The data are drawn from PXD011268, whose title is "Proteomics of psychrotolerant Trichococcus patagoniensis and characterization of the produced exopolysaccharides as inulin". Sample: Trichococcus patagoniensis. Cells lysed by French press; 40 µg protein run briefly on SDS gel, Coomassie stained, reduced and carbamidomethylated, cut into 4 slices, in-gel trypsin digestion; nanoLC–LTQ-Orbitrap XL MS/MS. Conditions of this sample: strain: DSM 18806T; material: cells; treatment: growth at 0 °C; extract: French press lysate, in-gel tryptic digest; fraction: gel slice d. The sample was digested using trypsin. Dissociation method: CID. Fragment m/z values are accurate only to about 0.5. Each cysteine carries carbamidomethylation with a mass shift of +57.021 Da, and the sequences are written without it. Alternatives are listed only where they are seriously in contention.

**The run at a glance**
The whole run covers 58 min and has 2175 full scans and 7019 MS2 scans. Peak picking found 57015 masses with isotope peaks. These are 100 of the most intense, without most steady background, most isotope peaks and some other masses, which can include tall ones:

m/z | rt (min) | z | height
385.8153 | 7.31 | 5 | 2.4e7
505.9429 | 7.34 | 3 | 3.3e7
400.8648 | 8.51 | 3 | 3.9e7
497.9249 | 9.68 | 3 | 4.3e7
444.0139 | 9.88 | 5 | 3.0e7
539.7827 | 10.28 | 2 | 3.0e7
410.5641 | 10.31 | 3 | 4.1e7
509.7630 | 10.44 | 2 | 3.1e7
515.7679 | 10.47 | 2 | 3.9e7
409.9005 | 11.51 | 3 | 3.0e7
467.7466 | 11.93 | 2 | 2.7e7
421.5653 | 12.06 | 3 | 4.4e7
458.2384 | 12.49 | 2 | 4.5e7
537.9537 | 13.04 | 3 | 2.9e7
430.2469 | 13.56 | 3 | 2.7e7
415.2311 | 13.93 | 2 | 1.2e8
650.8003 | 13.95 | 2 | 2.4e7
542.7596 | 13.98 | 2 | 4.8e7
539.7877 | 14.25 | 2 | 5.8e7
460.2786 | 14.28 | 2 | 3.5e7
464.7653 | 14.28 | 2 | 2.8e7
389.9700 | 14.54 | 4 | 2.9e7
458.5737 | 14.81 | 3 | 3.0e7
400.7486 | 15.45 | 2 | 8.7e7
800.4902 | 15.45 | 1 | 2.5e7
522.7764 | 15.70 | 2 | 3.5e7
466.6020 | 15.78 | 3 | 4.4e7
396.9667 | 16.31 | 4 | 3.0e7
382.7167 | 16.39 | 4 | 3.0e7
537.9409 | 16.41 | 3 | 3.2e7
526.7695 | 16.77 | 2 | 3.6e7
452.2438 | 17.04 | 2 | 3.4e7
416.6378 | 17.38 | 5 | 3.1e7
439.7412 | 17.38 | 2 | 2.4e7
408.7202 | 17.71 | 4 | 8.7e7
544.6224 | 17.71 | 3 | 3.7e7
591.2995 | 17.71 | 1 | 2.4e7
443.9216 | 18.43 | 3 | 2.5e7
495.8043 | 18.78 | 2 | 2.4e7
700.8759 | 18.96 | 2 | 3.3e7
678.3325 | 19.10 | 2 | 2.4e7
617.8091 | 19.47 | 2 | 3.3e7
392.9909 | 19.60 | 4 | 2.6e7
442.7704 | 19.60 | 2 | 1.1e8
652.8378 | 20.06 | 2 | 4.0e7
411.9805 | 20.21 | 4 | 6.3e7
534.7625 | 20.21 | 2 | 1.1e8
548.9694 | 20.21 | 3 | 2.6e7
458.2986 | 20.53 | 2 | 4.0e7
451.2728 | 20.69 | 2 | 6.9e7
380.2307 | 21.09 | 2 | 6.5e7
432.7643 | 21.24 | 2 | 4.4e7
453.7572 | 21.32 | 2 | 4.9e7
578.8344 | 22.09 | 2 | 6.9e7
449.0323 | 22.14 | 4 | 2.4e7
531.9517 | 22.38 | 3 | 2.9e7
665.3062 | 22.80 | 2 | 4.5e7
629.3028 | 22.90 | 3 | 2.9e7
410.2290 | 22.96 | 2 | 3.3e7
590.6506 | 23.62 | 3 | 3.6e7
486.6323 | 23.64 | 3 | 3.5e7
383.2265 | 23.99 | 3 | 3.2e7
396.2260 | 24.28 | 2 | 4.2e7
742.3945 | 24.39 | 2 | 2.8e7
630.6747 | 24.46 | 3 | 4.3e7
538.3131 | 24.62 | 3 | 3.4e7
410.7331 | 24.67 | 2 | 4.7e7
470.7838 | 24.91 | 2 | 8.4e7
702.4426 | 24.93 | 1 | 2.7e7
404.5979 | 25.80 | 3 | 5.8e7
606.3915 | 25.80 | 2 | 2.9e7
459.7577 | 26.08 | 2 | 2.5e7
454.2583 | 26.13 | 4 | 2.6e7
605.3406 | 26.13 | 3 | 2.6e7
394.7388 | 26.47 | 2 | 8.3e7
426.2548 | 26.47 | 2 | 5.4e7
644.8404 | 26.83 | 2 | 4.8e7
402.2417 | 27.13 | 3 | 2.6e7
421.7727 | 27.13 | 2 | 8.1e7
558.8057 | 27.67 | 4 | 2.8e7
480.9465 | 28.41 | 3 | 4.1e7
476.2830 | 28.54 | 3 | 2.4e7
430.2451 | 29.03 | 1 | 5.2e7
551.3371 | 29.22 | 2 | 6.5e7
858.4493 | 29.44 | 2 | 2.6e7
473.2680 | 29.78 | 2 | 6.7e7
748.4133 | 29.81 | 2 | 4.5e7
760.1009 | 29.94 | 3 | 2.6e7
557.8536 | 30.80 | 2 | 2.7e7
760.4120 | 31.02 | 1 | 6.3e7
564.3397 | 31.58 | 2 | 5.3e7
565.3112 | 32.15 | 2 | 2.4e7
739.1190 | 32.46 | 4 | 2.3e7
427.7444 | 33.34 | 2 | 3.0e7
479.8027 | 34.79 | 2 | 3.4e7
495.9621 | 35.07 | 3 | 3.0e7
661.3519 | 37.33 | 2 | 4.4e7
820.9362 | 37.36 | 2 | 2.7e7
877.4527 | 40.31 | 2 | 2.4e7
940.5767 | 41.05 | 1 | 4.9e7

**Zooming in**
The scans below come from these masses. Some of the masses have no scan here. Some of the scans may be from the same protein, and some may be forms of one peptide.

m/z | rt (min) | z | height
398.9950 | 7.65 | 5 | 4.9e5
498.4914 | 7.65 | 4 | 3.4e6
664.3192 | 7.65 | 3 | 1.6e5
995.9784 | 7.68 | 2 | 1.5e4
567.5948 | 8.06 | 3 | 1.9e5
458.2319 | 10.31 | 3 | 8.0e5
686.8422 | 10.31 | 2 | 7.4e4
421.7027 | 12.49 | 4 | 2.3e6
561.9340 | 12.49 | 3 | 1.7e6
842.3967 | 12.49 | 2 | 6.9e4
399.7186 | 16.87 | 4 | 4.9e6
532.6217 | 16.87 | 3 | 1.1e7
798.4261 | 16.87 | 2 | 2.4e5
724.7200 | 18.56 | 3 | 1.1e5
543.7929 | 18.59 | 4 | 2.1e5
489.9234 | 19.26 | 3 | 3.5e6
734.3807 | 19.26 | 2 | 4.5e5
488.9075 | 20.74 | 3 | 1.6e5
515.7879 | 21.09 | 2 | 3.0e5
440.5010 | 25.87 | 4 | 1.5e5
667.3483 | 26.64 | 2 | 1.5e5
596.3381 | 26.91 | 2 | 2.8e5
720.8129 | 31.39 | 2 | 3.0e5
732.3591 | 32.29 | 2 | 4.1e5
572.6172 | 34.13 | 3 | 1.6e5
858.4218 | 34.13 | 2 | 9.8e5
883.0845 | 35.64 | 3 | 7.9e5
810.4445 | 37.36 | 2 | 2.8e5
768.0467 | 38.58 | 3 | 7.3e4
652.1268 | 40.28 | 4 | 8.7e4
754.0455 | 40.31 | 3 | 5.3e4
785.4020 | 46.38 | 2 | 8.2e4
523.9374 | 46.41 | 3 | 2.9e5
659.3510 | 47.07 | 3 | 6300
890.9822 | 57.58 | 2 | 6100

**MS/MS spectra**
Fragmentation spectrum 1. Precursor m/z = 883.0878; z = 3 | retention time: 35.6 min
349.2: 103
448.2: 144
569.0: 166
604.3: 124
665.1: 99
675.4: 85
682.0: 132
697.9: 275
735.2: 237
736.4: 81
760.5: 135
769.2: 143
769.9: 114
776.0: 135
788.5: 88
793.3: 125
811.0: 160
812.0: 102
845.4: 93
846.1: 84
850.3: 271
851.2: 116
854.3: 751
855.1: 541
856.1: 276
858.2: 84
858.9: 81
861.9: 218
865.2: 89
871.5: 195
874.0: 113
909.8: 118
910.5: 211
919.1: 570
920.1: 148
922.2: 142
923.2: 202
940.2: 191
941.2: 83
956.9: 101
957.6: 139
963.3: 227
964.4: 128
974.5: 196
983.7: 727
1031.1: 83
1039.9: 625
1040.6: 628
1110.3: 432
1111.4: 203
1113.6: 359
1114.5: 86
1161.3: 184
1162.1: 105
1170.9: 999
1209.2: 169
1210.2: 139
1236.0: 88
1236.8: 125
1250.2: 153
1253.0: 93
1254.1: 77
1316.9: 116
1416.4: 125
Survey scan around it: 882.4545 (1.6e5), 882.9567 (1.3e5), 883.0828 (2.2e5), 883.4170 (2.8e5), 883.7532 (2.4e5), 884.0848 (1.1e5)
Explained peaks:
349.2 y3
448.2 y4
735.2 y7
850.3 y8
963.3 y9
1110.3 y10
697.9 y13^2+
854.3 y16^2+
919.1 y17^2+
983.7 y18^2+
1039.9 y19^2+
1113.6 y20^2+
1170.9 y21^2+
569.0 b4
682.0 b5
811.0 b6
940.2 b7
769.2 b13^2+
956.9 b16^2+
665.1 b5-NH3
922.2 b7-H2O
923.2 b7-NH3
736.4 y7 M+1
812.0 b6 M+1
851.2 y8 M+1
941.2 b7 M+1
964.4 y9 M+1
1111.4 y10 M+1
Peptide call: CM[+15.9949]NFLEEPTDGKVFIDGTEVTTK - high
From: Putative glutamine transport system ATP-binding protein (C8U37_11424, A0A2T5IHM0)

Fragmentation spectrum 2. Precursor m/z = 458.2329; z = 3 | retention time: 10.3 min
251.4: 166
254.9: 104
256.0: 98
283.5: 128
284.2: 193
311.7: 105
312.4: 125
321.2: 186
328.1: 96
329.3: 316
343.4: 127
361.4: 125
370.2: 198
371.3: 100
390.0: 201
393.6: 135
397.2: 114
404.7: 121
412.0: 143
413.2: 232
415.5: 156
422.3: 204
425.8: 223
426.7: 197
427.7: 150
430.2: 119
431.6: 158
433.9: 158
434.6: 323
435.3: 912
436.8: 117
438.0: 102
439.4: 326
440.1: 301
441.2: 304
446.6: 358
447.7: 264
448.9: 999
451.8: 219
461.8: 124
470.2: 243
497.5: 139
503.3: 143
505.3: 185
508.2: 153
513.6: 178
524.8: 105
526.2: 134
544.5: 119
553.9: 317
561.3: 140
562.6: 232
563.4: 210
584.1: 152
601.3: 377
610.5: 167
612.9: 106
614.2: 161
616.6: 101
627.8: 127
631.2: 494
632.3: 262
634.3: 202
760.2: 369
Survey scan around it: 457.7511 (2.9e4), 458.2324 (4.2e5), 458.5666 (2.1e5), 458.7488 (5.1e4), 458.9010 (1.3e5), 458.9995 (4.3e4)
Explained peaks:
321.2 y3
505.3 y5
634.3 y6
544.5 y10^2+
601.3 y11^2+
439.4 y12^3+
370.2 b7^2+
470.2 b9^2+
434.6 b8^2+ or y4
Peptide call: GNNRPAEEAISSK - high
From: FMN dependent NADH:quinone oxidoreductase (azoR, A0A2T5IQF3)

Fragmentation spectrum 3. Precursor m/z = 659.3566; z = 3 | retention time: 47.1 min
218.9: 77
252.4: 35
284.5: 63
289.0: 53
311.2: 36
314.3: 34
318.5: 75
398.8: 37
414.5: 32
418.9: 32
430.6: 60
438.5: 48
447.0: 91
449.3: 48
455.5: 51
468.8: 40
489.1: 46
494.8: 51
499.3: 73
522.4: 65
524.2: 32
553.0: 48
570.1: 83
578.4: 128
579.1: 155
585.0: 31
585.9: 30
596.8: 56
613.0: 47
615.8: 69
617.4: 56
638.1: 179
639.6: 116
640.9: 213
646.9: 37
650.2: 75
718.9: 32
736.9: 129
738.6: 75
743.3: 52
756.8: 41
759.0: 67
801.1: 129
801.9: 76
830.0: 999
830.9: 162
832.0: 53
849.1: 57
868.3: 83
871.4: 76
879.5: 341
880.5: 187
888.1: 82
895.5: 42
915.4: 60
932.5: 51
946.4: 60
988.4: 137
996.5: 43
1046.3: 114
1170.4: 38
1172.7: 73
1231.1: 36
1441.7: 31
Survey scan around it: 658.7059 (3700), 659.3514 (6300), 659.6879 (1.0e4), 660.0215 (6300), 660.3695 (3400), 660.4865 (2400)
Explained peaks:
615.8 y11^2+
736.9 y13^2+
830.0 y15^2+
879.5 y16^2+
Peptide call: M[+15.9949]AVGEELTDIETRLLAAK - fairly high
From: FMN dependent NADH:quinone oxidoreductase (azoR, A0A2T5IQF3)

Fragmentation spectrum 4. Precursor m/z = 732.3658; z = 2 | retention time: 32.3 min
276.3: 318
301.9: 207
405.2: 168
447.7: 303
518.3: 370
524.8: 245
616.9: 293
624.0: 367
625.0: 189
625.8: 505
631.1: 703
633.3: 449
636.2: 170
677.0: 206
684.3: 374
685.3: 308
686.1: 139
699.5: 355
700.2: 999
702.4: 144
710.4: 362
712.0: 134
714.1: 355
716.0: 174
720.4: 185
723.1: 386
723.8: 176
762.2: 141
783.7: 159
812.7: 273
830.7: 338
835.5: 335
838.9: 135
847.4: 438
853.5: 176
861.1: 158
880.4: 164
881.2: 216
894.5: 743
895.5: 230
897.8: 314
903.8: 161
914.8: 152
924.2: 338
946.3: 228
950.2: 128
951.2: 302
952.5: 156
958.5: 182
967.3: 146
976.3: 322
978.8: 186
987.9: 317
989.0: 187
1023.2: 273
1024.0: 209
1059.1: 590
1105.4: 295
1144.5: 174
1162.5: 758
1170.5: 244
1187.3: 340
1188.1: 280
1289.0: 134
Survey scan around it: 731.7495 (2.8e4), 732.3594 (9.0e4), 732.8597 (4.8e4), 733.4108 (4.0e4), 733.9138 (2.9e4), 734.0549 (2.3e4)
Explained peaks:
276.3 y2
405.2 y3
518.3 y4
633.3 y5
847.4 y7
976.3 y8
1105.4 y9
1162.5 y10
946.3 b9
958.5 y8-H2O
1144.5 y10-H2O
1170.5 b11-H2O
702.4 a7
723.1 parent-H2O^2+
Peptide call: MAVGEELTDIETR - high
From: FMN dependent NADH:quinone oxidoreductase (azoR, A0A2T5IQF3)

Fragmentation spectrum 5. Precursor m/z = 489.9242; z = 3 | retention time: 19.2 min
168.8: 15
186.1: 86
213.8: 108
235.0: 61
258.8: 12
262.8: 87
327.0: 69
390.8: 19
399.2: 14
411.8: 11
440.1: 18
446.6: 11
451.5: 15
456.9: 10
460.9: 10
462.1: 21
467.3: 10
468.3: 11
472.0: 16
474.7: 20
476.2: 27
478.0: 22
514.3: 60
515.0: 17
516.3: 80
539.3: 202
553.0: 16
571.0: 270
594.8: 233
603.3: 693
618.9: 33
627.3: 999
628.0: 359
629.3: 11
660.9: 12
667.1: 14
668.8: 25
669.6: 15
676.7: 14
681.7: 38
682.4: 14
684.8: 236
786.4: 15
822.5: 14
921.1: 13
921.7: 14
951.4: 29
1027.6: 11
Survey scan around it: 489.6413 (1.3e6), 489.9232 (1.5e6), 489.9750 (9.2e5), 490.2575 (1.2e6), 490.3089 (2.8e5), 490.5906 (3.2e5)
Explained peaks:
539.3 y10^2+
603.3 y11^2+
684.8 y12^2+
262.8 b2
235.0 a2
Peptide call: VYQGVVVSDKMDK - high
From: Small ribosomal subunit protein uS17 (rpsQ, A0A2T5IP95)

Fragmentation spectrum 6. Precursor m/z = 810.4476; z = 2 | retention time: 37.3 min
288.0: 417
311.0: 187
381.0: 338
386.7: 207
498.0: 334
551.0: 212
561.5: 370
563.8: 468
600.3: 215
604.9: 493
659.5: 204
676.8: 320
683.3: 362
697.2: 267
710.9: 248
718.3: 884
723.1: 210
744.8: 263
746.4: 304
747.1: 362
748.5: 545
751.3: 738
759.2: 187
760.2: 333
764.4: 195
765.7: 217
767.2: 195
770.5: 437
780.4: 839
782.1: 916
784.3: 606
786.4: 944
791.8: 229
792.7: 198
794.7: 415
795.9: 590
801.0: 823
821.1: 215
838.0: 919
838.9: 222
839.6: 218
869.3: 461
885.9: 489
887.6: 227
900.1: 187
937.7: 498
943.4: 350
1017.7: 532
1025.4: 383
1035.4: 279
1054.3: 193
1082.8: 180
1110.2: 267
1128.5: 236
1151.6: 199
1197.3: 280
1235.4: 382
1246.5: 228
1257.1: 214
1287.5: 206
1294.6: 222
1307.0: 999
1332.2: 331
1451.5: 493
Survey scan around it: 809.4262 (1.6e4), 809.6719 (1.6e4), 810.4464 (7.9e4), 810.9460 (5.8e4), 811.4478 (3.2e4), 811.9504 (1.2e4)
Explained peaks:
288.0 y2
751.3 y6
838.0 y7
718.3 y13^2+
683.3 b7
782.1 b8
869.3 b9
1054.3 b11
821.1 y7-NH3
744.8 y14-H2O^2+
764.4 b8-H2O
801.0 parent-H2O^2+
838.9 y7 M+1
Peptide call: LAQLGSLVSGQYDIR - fairly high
From: Glycerol operon regulatory protein (C8U37_12139, A0A2T5ICQ7)

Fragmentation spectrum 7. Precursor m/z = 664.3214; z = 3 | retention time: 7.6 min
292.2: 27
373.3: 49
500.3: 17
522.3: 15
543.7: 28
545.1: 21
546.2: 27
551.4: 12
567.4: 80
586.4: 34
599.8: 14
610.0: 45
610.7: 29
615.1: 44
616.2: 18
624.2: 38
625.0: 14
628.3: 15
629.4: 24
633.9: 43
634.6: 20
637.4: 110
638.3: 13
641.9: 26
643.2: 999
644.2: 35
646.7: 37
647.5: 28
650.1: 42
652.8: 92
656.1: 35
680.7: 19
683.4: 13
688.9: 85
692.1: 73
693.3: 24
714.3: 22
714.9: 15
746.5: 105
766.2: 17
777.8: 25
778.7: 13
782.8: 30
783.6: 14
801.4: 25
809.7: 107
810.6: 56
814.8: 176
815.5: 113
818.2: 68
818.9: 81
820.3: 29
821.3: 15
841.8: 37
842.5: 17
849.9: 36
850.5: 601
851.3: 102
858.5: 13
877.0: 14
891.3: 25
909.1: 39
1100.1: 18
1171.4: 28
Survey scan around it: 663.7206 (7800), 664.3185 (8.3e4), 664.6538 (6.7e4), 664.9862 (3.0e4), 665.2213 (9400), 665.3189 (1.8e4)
Explained peaks:
545.1 y5
692.1 y6
820.3 y7
891.3 y8
624.2 y11^2+
688.9 y12^2+
746.5 y13^2+
814.8 y14^2+
850.5 y15^2+
615.1 b5
1171.4 b10
586.4 b10^2+
650.1 b11^2+
809.7 b14^2+
567.4 y10^2+ or y15^3+
616.2 b5 M+1
821.3 y7 M+1
Peptide call: YKAHDENNQAKM[+15.9949]GDVVR - high
From: Small ribosomal subunit protein uS17 (rpsQ, A0A2T5IP95)

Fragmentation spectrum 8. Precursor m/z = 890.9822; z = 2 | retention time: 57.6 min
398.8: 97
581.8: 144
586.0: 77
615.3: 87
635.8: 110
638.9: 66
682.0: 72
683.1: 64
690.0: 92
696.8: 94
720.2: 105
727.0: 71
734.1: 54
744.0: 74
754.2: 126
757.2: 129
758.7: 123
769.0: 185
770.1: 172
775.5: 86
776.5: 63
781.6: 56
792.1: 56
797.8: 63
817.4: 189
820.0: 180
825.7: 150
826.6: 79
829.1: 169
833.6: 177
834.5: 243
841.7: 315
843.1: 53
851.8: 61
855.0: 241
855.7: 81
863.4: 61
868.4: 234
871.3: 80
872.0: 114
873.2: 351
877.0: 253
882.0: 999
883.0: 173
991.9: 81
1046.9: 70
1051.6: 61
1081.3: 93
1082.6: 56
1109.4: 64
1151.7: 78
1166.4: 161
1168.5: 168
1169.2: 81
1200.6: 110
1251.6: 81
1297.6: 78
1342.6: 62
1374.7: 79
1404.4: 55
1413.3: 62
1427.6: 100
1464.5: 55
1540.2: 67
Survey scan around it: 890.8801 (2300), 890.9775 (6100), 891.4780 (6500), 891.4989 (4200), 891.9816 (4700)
Explained peaks: none
Peptide call: no peptide assigned

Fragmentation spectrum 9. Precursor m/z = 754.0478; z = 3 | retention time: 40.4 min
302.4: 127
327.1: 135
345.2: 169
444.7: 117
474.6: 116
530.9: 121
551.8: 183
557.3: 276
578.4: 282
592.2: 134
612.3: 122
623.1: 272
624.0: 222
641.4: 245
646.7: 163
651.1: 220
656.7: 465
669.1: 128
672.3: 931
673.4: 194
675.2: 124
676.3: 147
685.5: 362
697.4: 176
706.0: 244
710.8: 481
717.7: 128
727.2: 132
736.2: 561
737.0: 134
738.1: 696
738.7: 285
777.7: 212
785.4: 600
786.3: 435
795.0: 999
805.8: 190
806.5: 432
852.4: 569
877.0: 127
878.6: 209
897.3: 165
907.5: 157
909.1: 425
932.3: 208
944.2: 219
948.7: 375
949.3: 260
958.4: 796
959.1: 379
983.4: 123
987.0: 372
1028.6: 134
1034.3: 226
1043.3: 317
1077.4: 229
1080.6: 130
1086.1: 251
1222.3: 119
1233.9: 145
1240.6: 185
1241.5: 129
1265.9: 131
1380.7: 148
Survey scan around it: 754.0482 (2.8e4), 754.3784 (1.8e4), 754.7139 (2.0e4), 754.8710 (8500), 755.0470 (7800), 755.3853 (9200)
Explained peaks:
345.2 y3
557.3 y5
672.3 y6
785.4 y7
1077.4 y9
1240.6 y10
959.1 y16^2+
949.3 b8
592.2 b10^2+
738.1 b12^2+
795.0 b13^2+
852.4 b14^2+
909.1 b15^2+
958.4 b16^2+
987.0 b17^2+
1043.3 b18^2+
932.3 b8-NH3
327.1 b3-NH3 or y3-H2O
656.7 b11^2+ or y11^2+
673.4 y6 M+1
1241.5 y10 M+1
Peptide call: SKKEAEEM[+15.9949]AYEYLDIVGLR - high
From: Putative glutamine transport system ATP-binding protein (C8U37_11424, A0A2T5IHM0)

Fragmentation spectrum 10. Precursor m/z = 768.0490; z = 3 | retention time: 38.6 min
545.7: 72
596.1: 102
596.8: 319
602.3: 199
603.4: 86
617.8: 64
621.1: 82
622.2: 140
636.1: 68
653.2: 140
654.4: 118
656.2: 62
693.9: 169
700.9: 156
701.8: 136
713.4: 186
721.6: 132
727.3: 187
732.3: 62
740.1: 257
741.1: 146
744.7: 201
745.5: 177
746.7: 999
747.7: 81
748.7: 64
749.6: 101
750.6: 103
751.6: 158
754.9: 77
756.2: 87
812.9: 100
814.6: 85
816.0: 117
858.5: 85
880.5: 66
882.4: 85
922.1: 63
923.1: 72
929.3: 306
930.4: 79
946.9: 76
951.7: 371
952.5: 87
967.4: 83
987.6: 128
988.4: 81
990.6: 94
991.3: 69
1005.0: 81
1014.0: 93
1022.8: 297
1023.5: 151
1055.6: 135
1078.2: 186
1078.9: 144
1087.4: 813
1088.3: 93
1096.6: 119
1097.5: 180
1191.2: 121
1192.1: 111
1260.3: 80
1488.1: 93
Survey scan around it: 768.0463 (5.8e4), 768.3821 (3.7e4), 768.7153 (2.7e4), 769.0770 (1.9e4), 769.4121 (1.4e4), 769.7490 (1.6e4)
Explained peaks:
602.3 y5
814.6 y7
929.3 y8
749.6 y12^2+
858.5 y14^2+
923.1 y15^2+
987.6 y16^2+
1022.8 y17^2+
1087.4 y18^2+
1097.5 b9
1260.3 b10
744.7 b12^2+
1005.0 b17-H2O^2+
1014.0 b17^2+ or y17-H2O^2+
930.4 y8 M+1
Peptide call: KEAEEM[+15.9949]AYEYLDIVGLREK - high
From: Putative glutamine transport system ATP-binding protein (C8U37_11424, A0A2T5IHM0)

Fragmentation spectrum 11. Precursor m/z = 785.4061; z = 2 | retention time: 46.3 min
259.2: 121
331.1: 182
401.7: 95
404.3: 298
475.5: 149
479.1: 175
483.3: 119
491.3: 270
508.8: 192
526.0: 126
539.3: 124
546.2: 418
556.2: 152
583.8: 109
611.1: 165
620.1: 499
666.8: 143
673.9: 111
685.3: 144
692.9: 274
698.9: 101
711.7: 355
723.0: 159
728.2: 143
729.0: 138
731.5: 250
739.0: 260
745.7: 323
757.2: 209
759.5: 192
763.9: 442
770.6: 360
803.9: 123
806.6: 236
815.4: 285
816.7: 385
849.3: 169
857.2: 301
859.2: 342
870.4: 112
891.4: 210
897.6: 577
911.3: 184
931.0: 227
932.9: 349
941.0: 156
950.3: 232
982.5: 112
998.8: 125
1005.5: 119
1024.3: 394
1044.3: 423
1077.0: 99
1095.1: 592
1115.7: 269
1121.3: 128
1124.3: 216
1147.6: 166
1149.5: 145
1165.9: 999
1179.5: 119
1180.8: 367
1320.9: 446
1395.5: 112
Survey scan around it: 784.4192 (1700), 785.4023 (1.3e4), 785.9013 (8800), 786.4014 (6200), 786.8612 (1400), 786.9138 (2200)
Explained peaks:
546.2 y6
508.8 b4
692.9 b6
911.3 b8
1024.3 b9
1095.1 b10
1395.5 b14
Peptide call: TYEDALAFIAAGATR - high
From: Deoxyribose-phosphate aldolase (deoC, A0A2T5IKD9)

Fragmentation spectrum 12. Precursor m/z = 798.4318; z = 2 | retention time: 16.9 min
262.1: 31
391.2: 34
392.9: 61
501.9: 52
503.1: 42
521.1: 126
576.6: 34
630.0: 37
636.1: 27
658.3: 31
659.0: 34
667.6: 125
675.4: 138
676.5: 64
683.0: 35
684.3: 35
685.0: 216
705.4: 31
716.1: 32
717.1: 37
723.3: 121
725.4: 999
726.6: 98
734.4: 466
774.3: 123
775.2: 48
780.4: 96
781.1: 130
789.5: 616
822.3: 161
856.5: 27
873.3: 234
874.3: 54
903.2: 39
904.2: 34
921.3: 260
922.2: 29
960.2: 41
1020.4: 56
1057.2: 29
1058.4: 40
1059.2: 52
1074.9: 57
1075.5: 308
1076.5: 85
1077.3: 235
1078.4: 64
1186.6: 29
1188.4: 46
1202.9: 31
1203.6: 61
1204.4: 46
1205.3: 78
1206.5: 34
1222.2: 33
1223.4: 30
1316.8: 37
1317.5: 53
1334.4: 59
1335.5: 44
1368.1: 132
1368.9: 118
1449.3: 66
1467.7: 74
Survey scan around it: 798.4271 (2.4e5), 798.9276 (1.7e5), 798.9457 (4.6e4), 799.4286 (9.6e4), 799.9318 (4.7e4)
Explained peaks:
262.1 y2
392.9 y3
521.1 y4
636.1 y5
723.3 y6
822.3 y7
921.3 y8
1020.4 y9
1077.3 y10
685.0 y12^2+
1467.7 y13
734.4 y13^2+
391.2 b3
675.4 b6
774.3 b7
873.3 b8
1075.5 b10
1203.6 b11
1334.4 b12
667.6 b12^2+
1188.4 y11-NH3
658.3 b6-NH3
856.5 b8-NH3
1058.4 b10-NH3
1186.6 b11-NH3
1317.5 b12-NH3
725.4 b13^2+ or y13-H2O^2+
789.5 parent-H2O^2+
676.5 b6 M+1
775.2 b7 M+1
874.3 b8 M+1
922.2 y8 M+1
1076.5 b10 M+1
1078.4 y10 M+1
1204.4 b11 M+1
1335.5 b12 M+1
Peptide call: KVYQGVVVSDKMDK - high
From: Small ribosomal subunit protein uS17 (rpsQ, A0A2T5IP95)

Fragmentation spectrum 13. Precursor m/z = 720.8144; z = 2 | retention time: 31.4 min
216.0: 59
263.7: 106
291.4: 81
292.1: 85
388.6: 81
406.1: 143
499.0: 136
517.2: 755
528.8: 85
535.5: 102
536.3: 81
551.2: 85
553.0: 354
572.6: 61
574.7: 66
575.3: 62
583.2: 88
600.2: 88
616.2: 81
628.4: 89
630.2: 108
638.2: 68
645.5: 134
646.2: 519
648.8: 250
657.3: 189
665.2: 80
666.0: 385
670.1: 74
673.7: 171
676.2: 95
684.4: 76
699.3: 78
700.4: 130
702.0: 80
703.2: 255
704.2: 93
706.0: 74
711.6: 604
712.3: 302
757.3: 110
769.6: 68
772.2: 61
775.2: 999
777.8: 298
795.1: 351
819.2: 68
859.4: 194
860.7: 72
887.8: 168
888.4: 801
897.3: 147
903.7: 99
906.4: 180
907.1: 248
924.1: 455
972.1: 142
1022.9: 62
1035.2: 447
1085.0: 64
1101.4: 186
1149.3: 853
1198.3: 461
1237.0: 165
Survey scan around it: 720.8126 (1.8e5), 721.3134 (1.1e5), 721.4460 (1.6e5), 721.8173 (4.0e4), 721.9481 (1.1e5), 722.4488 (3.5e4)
Explained peaks:
517.2 y5
646.2 y6
775.2 y7
888.4 y8
1035.2 y9
1149.3 y10
575.3 y10^2+
292.1 b2
406.1 b3
553.0 b4
666.0 b5
795.1 b6
924.1 b7
499.0 y5-H2O
907.1 b7-NH3
263.7 a2
638.2 a5
711.6 parent-H2O^2+
Peptide call: CMNFLEEPTDGK - high
From: Putative glutamine transport system ATP-binding protein (C8U37_11424, A0A2T5IHM0)

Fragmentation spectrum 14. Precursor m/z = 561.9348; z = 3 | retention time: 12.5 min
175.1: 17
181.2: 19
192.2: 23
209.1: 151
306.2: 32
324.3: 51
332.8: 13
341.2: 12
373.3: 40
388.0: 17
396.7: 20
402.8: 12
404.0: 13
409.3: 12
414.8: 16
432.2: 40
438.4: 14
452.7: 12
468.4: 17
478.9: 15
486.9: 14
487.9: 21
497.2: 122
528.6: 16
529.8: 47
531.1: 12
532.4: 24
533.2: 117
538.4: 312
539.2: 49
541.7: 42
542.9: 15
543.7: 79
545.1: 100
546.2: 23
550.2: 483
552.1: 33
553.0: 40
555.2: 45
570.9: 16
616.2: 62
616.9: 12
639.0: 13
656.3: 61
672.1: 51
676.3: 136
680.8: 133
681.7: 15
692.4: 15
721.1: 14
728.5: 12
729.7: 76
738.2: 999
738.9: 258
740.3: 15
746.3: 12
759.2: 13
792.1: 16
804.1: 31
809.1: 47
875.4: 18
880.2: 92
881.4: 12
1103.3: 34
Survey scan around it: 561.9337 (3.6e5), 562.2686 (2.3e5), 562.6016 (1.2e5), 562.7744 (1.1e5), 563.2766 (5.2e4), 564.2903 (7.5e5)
Explained peaks:
545.1 y5
676.3 y6
804.1 y7
616.2 y11^2+
680.8 y12^2+
738.2 y13^2+
538.4 y14^3+
209.1 b2
324.3 b3
809.1 b7
880.2 b8
656.3 b12^2+
550.2 y10-H2O^2+ or b5-NH3
546.2 y5 M+1
881.4 b8 M+1
Peptide call: AHDENNQAKMGDVVR - high
From: Small ribosomal subunit protein uS17 (rpsQ, A0A2T5IP95)

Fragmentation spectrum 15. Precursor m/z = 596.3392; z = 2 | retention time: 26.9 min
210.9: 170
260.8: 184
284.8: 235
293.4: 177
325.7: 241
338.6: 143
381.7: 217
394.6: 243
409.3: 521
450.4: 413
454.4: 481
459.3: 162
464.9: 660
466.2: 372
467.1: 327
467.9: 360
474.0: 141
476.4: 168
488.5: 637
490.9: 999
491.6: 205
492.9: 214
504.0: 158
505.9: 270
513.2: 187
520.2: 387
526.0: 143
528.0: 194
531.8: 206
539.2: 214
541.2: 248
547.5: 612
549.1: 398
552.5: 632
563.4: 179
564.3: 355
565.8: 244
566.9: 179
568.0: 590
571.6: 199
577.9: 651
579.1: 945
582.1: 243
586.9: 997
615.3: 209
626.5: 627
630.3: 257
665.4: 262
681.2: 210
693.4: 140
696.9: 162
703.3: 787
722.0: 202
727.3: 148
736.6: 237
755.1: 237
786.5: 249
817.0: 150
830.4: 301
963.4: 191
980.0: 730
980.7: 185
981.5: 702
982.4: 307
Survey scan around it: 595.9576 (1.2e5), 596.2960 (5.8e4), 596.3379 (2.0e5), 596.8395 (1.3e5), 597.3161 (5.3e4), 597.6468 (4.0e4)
Explained peaks: none
Peptide call: not identified

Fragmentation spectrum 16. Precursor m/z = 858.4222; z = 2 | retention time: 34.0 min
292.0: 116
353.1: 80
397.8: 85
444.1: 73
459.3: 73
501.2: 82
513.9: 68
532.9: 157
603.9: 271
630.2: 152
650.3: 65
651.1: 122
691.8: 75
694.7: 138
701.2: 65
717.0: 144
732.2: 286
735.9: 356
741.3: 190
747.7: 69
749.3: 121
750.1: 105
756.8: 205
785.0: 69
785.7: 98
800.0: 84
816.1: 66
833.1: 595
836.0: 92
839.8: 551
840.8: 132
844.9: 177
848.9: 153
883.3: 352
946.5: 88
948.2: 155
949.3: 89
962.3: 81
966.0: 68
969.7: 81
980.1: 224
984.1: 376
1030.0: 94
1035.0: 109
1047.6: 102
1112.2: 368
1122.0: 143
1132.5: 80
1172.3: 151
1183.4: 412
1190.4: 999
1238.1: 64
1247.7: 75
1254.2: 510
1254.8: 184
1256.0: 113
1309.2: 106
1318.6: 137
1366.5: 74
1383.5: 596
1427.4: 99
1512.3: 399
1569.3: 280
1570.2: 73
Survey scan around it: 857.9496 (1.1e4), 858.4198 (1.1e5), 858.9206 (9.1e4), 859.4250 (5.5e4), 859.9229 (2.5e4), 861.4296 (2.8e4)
Explained peaks:
532.9 y5
603.9 y6
732.2 y7
833.1 y8
980.1 y9
1190.4 y11
1318.6 y12
741.3 y13^2+
397.8 b3
735.9 b6
883.3 b7
984.1 b8
1112.2 b9
1183.4 b10
1254.2 b11
1383.5 b12
1512.3 b13
756.8 b13^2+
1569.3 b14
785.0 b14^2+
816.1 y8-NH3
1172.3 y11-H2O
966.0 b8-H2O
1366.5 b12-NH3
1570.2 b14 M+1
Peptide call: SFYKPLFTQAAEEGQ - high
From: 3'-5' exoribonuclease (C8U37_10135, A0A2T5IQV4)

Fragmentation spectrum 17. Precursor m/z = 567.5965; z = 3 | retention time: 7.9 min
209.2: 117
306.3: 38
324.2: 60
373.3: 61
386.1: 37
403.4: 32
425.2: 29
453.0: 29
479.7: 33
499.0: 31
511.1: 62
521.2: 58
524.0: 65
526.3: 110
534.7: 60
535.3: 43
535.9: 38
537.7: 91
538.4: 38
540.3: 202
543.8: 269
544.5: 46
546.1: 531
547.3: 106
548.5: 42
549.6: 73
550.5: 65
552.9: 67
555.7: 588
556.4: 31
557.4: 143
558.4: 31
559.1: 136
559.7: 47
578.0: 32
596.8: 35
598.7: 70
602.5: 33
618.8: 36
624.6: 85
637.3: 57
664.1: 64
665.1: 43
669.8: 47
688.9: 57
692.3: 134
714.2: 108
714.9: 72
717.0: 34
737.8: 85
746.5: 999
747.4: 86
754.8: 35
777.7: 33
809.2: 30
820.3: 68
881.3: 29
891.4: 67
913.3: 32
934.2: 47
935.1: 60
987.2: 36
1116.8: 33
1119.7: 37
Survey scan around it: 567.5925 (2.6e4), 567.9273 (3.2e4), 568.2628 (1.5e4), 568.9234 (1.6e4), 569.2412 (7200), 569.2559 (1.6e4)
Against scan 14, the neutral mass is about 16.99 Da heavier. The peaks in common include scan 14's b2 and b3. Moved by the same mass, divided by the ion's charge: that scan's y11^2+ to 624.6, y13^2+ to 746.5.
Explained peaks:
373.3 y3
692.3 y6
820.3 y7
891.4 y8
624.6 y11^2+
746.5 y13^2+
209.2 b2
324.2 b3
881.3 b8
714.2 b13^2+
737.8 y13-H2O^2+
559.1 y10-H2O^2+ or y10-NH3^2+
Peptide call: AHDENNQ[+0.9840]AKM[+15.9949]GDVVR - low; else AHDENN[+0.9840]QAKM[+15.9949]GDVVR - very low; else AHDEN[+0.9840]NQAKM[+15.9949]GDVVR - very low; else AHDENNQAKM[+15.9949]GDVVR selected as M+1 - very low
From: Small ribosomal subunit protein uS17 (rpsQ, A0A2T5IP95)

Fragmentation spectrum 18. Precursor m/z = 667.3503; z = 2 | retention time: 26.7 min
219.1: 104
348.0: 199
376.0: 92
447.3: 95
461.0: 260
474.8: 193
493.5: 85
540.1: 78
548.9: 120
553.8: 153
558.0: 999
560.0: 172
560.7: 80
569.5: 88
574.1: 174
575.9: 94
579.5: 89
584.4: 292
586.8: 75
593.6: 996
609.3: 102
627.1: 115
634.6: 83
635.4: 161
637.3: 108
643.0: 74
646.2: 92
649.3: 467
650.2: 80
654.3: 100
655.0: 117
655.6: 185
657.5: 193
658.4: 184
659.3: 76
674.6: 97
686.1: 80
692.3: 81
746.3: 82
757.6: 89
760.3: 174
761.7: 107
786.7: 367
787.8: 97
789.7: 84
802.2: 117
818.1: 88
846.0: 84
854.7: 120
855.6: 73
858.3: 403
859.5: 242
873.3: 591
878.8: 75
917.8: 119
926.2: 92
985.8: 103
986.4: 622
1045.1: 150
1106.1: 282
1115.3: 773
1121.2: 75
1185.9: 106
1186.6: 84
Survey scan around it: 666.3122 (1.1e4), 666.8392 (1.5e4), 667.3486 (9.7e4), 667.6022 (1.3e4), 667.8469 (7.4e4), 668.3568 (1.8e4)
Explained peaks:
219.1 y2
348.0 y3
461.0 y4
574.1 y5
553.8 y10^2+
558.0 b5
760.3 b7
873.3 b8
986.4 b9
1115.3 b10
1186.6 b11
593.6 b11^2+
540.1 b5-H2O
Peptide call: NLKDSTTILEAE - high
From: DeoR family transcriptional regulator (C8U37_1323, A0A2T5I8A5)

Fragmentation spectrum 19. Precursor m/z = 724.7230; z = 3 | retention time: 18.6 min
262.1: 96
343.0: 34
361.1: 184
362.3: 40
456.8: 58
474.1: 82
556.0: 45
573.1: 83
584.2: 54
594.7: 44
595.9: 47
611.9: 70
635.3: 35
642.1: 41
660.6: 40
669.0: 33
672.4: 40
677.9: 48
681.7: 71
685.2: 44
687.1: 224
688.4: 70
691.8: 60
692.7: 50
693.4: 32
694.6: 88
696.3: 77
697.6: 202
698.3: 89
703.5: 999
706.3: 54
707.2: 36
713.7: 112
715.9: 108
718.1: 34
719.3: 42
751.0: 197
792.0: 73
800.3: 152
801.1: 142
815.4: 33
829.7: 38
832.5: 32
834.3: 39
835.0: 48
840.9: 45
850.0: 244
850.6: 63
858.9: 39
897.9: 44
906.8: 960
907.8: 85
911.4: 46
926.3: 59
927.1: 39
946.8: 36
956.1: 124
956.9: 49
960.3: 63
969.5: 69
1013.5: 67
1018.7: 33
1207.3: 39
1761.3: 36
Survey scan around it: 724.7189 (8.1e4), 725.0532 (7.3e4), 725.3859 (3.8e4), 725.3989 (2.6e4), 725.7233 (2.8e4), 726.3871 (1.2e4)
Explained peaks:
687.1 y13^2+
751.0 y14^2+
850.0 y16^2+
906.8 y17^2+
956.1 y18^2+
262.1 b2
361.1 b3
474.1 b4
573.1 b5
672.4 b6
677.9 y13-H2O^2+
840.9 y16-H2O^2+
343.0 b3-H2O
696.3 b13-H2O^2+
800.3 b7 or y15^2+
Peptide call: M[+15.9949]NVLVVKGNNRPAEEAISSK - fairly high
From: FMN dependent NADH:quinone oxidoreductase (azoR, A0A2T5IQF3)

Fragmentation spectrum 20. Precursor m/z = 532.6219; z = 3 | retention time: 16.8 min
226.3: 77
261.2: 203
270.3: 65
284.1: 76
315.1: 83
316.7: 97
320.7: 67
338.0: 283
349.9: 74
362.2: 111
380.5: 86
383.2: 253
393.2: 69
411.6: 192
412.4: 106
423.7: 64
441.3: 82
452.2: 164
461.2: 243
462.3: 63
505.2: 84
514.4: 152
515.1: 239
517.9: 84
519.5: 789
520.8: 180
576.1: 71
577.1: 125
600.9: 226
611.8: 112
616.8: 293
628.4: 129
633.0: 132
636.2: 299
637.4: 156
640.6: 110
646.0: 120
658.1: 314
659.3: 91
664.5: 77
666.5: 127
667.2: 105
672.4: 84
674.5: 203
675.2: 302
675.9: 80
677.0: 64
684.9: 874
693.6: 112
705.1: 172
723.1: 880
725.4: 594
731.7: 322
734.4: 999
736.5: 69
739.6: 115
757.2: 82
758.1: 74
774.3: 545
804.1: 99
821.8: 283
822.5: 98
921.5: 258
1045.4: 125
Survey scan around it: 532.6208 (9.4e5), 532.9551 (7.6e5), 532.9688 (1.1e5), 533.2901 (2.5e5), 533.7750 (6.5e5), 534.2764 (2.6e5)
The same neutral mass as scan 12, in a different charge state and at about the same time. Shared peaks include scan 12's b6, b7, y3, y5, y6, y12^2+ and y13^2+.
Explained peaks:
393.2 y3
261.2 y4^2+
636.2 y5
723.1 y6
362.2 y6^2+
411.6 y7^2+
461.2 y8^2+
684.9 y12^2+
734.4 y13^2+
576.1 b5
675.2 b6
338.0 b6^2+
774.3 b7
725.4 b13^2+
705.1 y6-H2O
Peptide call: KVYQGVVVSDKMDK - high
From: Small ribosomal subunit protein uS17 (rpsQ, A0A2T5IP95)

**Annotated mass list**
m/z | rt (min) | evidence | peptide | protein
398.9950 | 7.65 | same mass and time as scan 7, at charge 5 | YKAHDENNQAKM[+15.9949]GDVVR | rpsQ
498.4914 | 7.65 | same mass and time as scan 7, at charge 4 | YKAHDENNQAKM[+15.9949]GDVVR | rpsQ
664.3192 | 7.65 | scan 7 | YKAHDENNQAKM[+15.9949]GDVVR | rpsQ
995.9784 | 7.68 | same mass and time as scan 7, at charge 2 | YKAHDENNQAKM[+15.9949]GDVVR | rpsQ
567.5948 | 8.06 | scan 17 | AHDENNQ[+0.9840]AKM[+15.9949]GDVVR (modification uncertain) | rpsQ
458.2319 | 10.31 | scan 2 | GNNRPAEEAISSK | azoR
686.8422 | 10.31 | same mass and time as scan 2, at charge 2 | GNNRPAEEAISSK | azoR
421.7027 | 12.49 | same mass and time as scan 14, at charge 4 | AHDENNQAKMGDVVR | rpsQ
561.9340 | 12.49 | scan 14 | AHDENNQAKMGDVVR | rpsQ
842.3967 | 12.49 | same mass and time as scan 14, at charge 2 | AHDENNQAKMGDVVR | rpsQ
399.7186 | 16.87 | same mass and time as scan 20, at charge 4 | KVYQGVVVSDKMDK | rpsQ
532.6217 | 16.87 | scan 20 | KVYQGVVVSDKMDK | rpsQ
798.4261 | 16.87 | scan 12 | KVYQGVVVSDKMDK | rpsQ
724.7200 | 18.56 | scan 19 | M[+15.9949]NVLVVKGNNRPAEEAISSK | azoR
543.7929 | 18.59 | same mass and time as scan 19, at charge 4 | M[+15.9949]NVLVVKGNNRPAEEAISSK | azoR
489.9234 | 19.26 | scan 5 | VYQGVVVSDKMDK | rpsQ
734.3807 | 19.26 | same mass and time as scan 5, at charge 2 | VYQGVVVSDKMDK | rpsQ
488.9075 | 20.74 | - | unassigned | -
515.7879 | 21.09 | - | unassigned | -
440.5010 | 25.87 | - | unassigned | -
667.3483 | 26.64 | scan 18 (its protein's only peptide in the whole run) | NLKDSTTILEAE | DeoR family transcriptional regulator (A0A2T5I8A5) (rests on one peptide)
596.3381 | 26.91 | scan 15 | unassigned | -
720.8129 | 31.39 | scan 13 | CMNFLEEPTDGK | Putative glutamine transport system ATP-binding protein (A0A2T5IHM0)
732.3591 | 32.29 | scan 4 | MAVGEELTDIETR | azoR
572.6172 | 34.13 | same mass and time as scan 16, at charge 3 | SFYKPLFTQAAEEGQ | 3'-5' exoribonuclease (A0A2T5IQV4)
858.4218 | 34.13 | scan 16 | SFYKPLFTQAAEEGQ | 3'-5' exoribonuclease (A0A2T5IQV4)
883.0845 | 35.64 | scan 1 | CM[+15.9949]NFLEEPTDGKVFIDGTEVTTK | Putative glutamine transport system ATP-binding protein (A0A2T5IHM0)
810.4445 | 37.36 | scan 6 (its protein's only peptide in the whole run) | LAQLGSLVSGQYDIR | Glycerol operon regulatory protein (A0A2T5ICQ7) (rests on one peptide)
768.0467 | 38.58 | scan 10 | KEAEEM[+15.9949]AYEYLDIVGLREK | Putative glutamine transport system ATP-binding protein (A0A2T5IHM0)
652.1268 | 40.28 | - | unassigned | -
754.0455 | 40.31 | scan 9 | SKKEAEEM[+15.9949]AYEYLDIVGLR | Putative glutamine transport system ATP-binding protein (A0A2T5IHM0)
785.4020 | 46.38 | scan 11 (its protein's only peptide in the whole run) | TYEDALAFIAAGATR | deoC (rests on one peptide)
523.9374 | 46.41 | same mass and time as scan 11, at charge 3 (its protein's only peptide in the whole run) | TYEDALAFIAAGATR | deoC (rests on one peptide)
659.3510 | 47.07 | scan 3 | M[+15.9949]AVGEELTDIETRLLAAK | azoR
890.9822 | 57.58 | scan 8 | unassigned | -

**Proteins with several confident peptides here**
- Scans 1, 9, 10 and 13: 4 peptides of Putative glutamine transport system ATP-binding protein (C8U37_11424, A0A2T5IHM0). These scans cover residues 46-68 and 108-128 of its 240 residues.
- Scans 2, 3, 4 and 19: 4 peptides of FMN dependent NADH:quinone oxidoreductase (azoR, A0A2T5IQF3). These scans cover residues 1-20 and 61-78 of its 208 residues.
- Scans 5, 7, 12, 14, 17 and 20: 4 peptides of Small ribosomal subunit protein uS17 (rpsQ, A0A2T5IP95). These scans cover residues 9-22 and 47-63 of its 88 residues.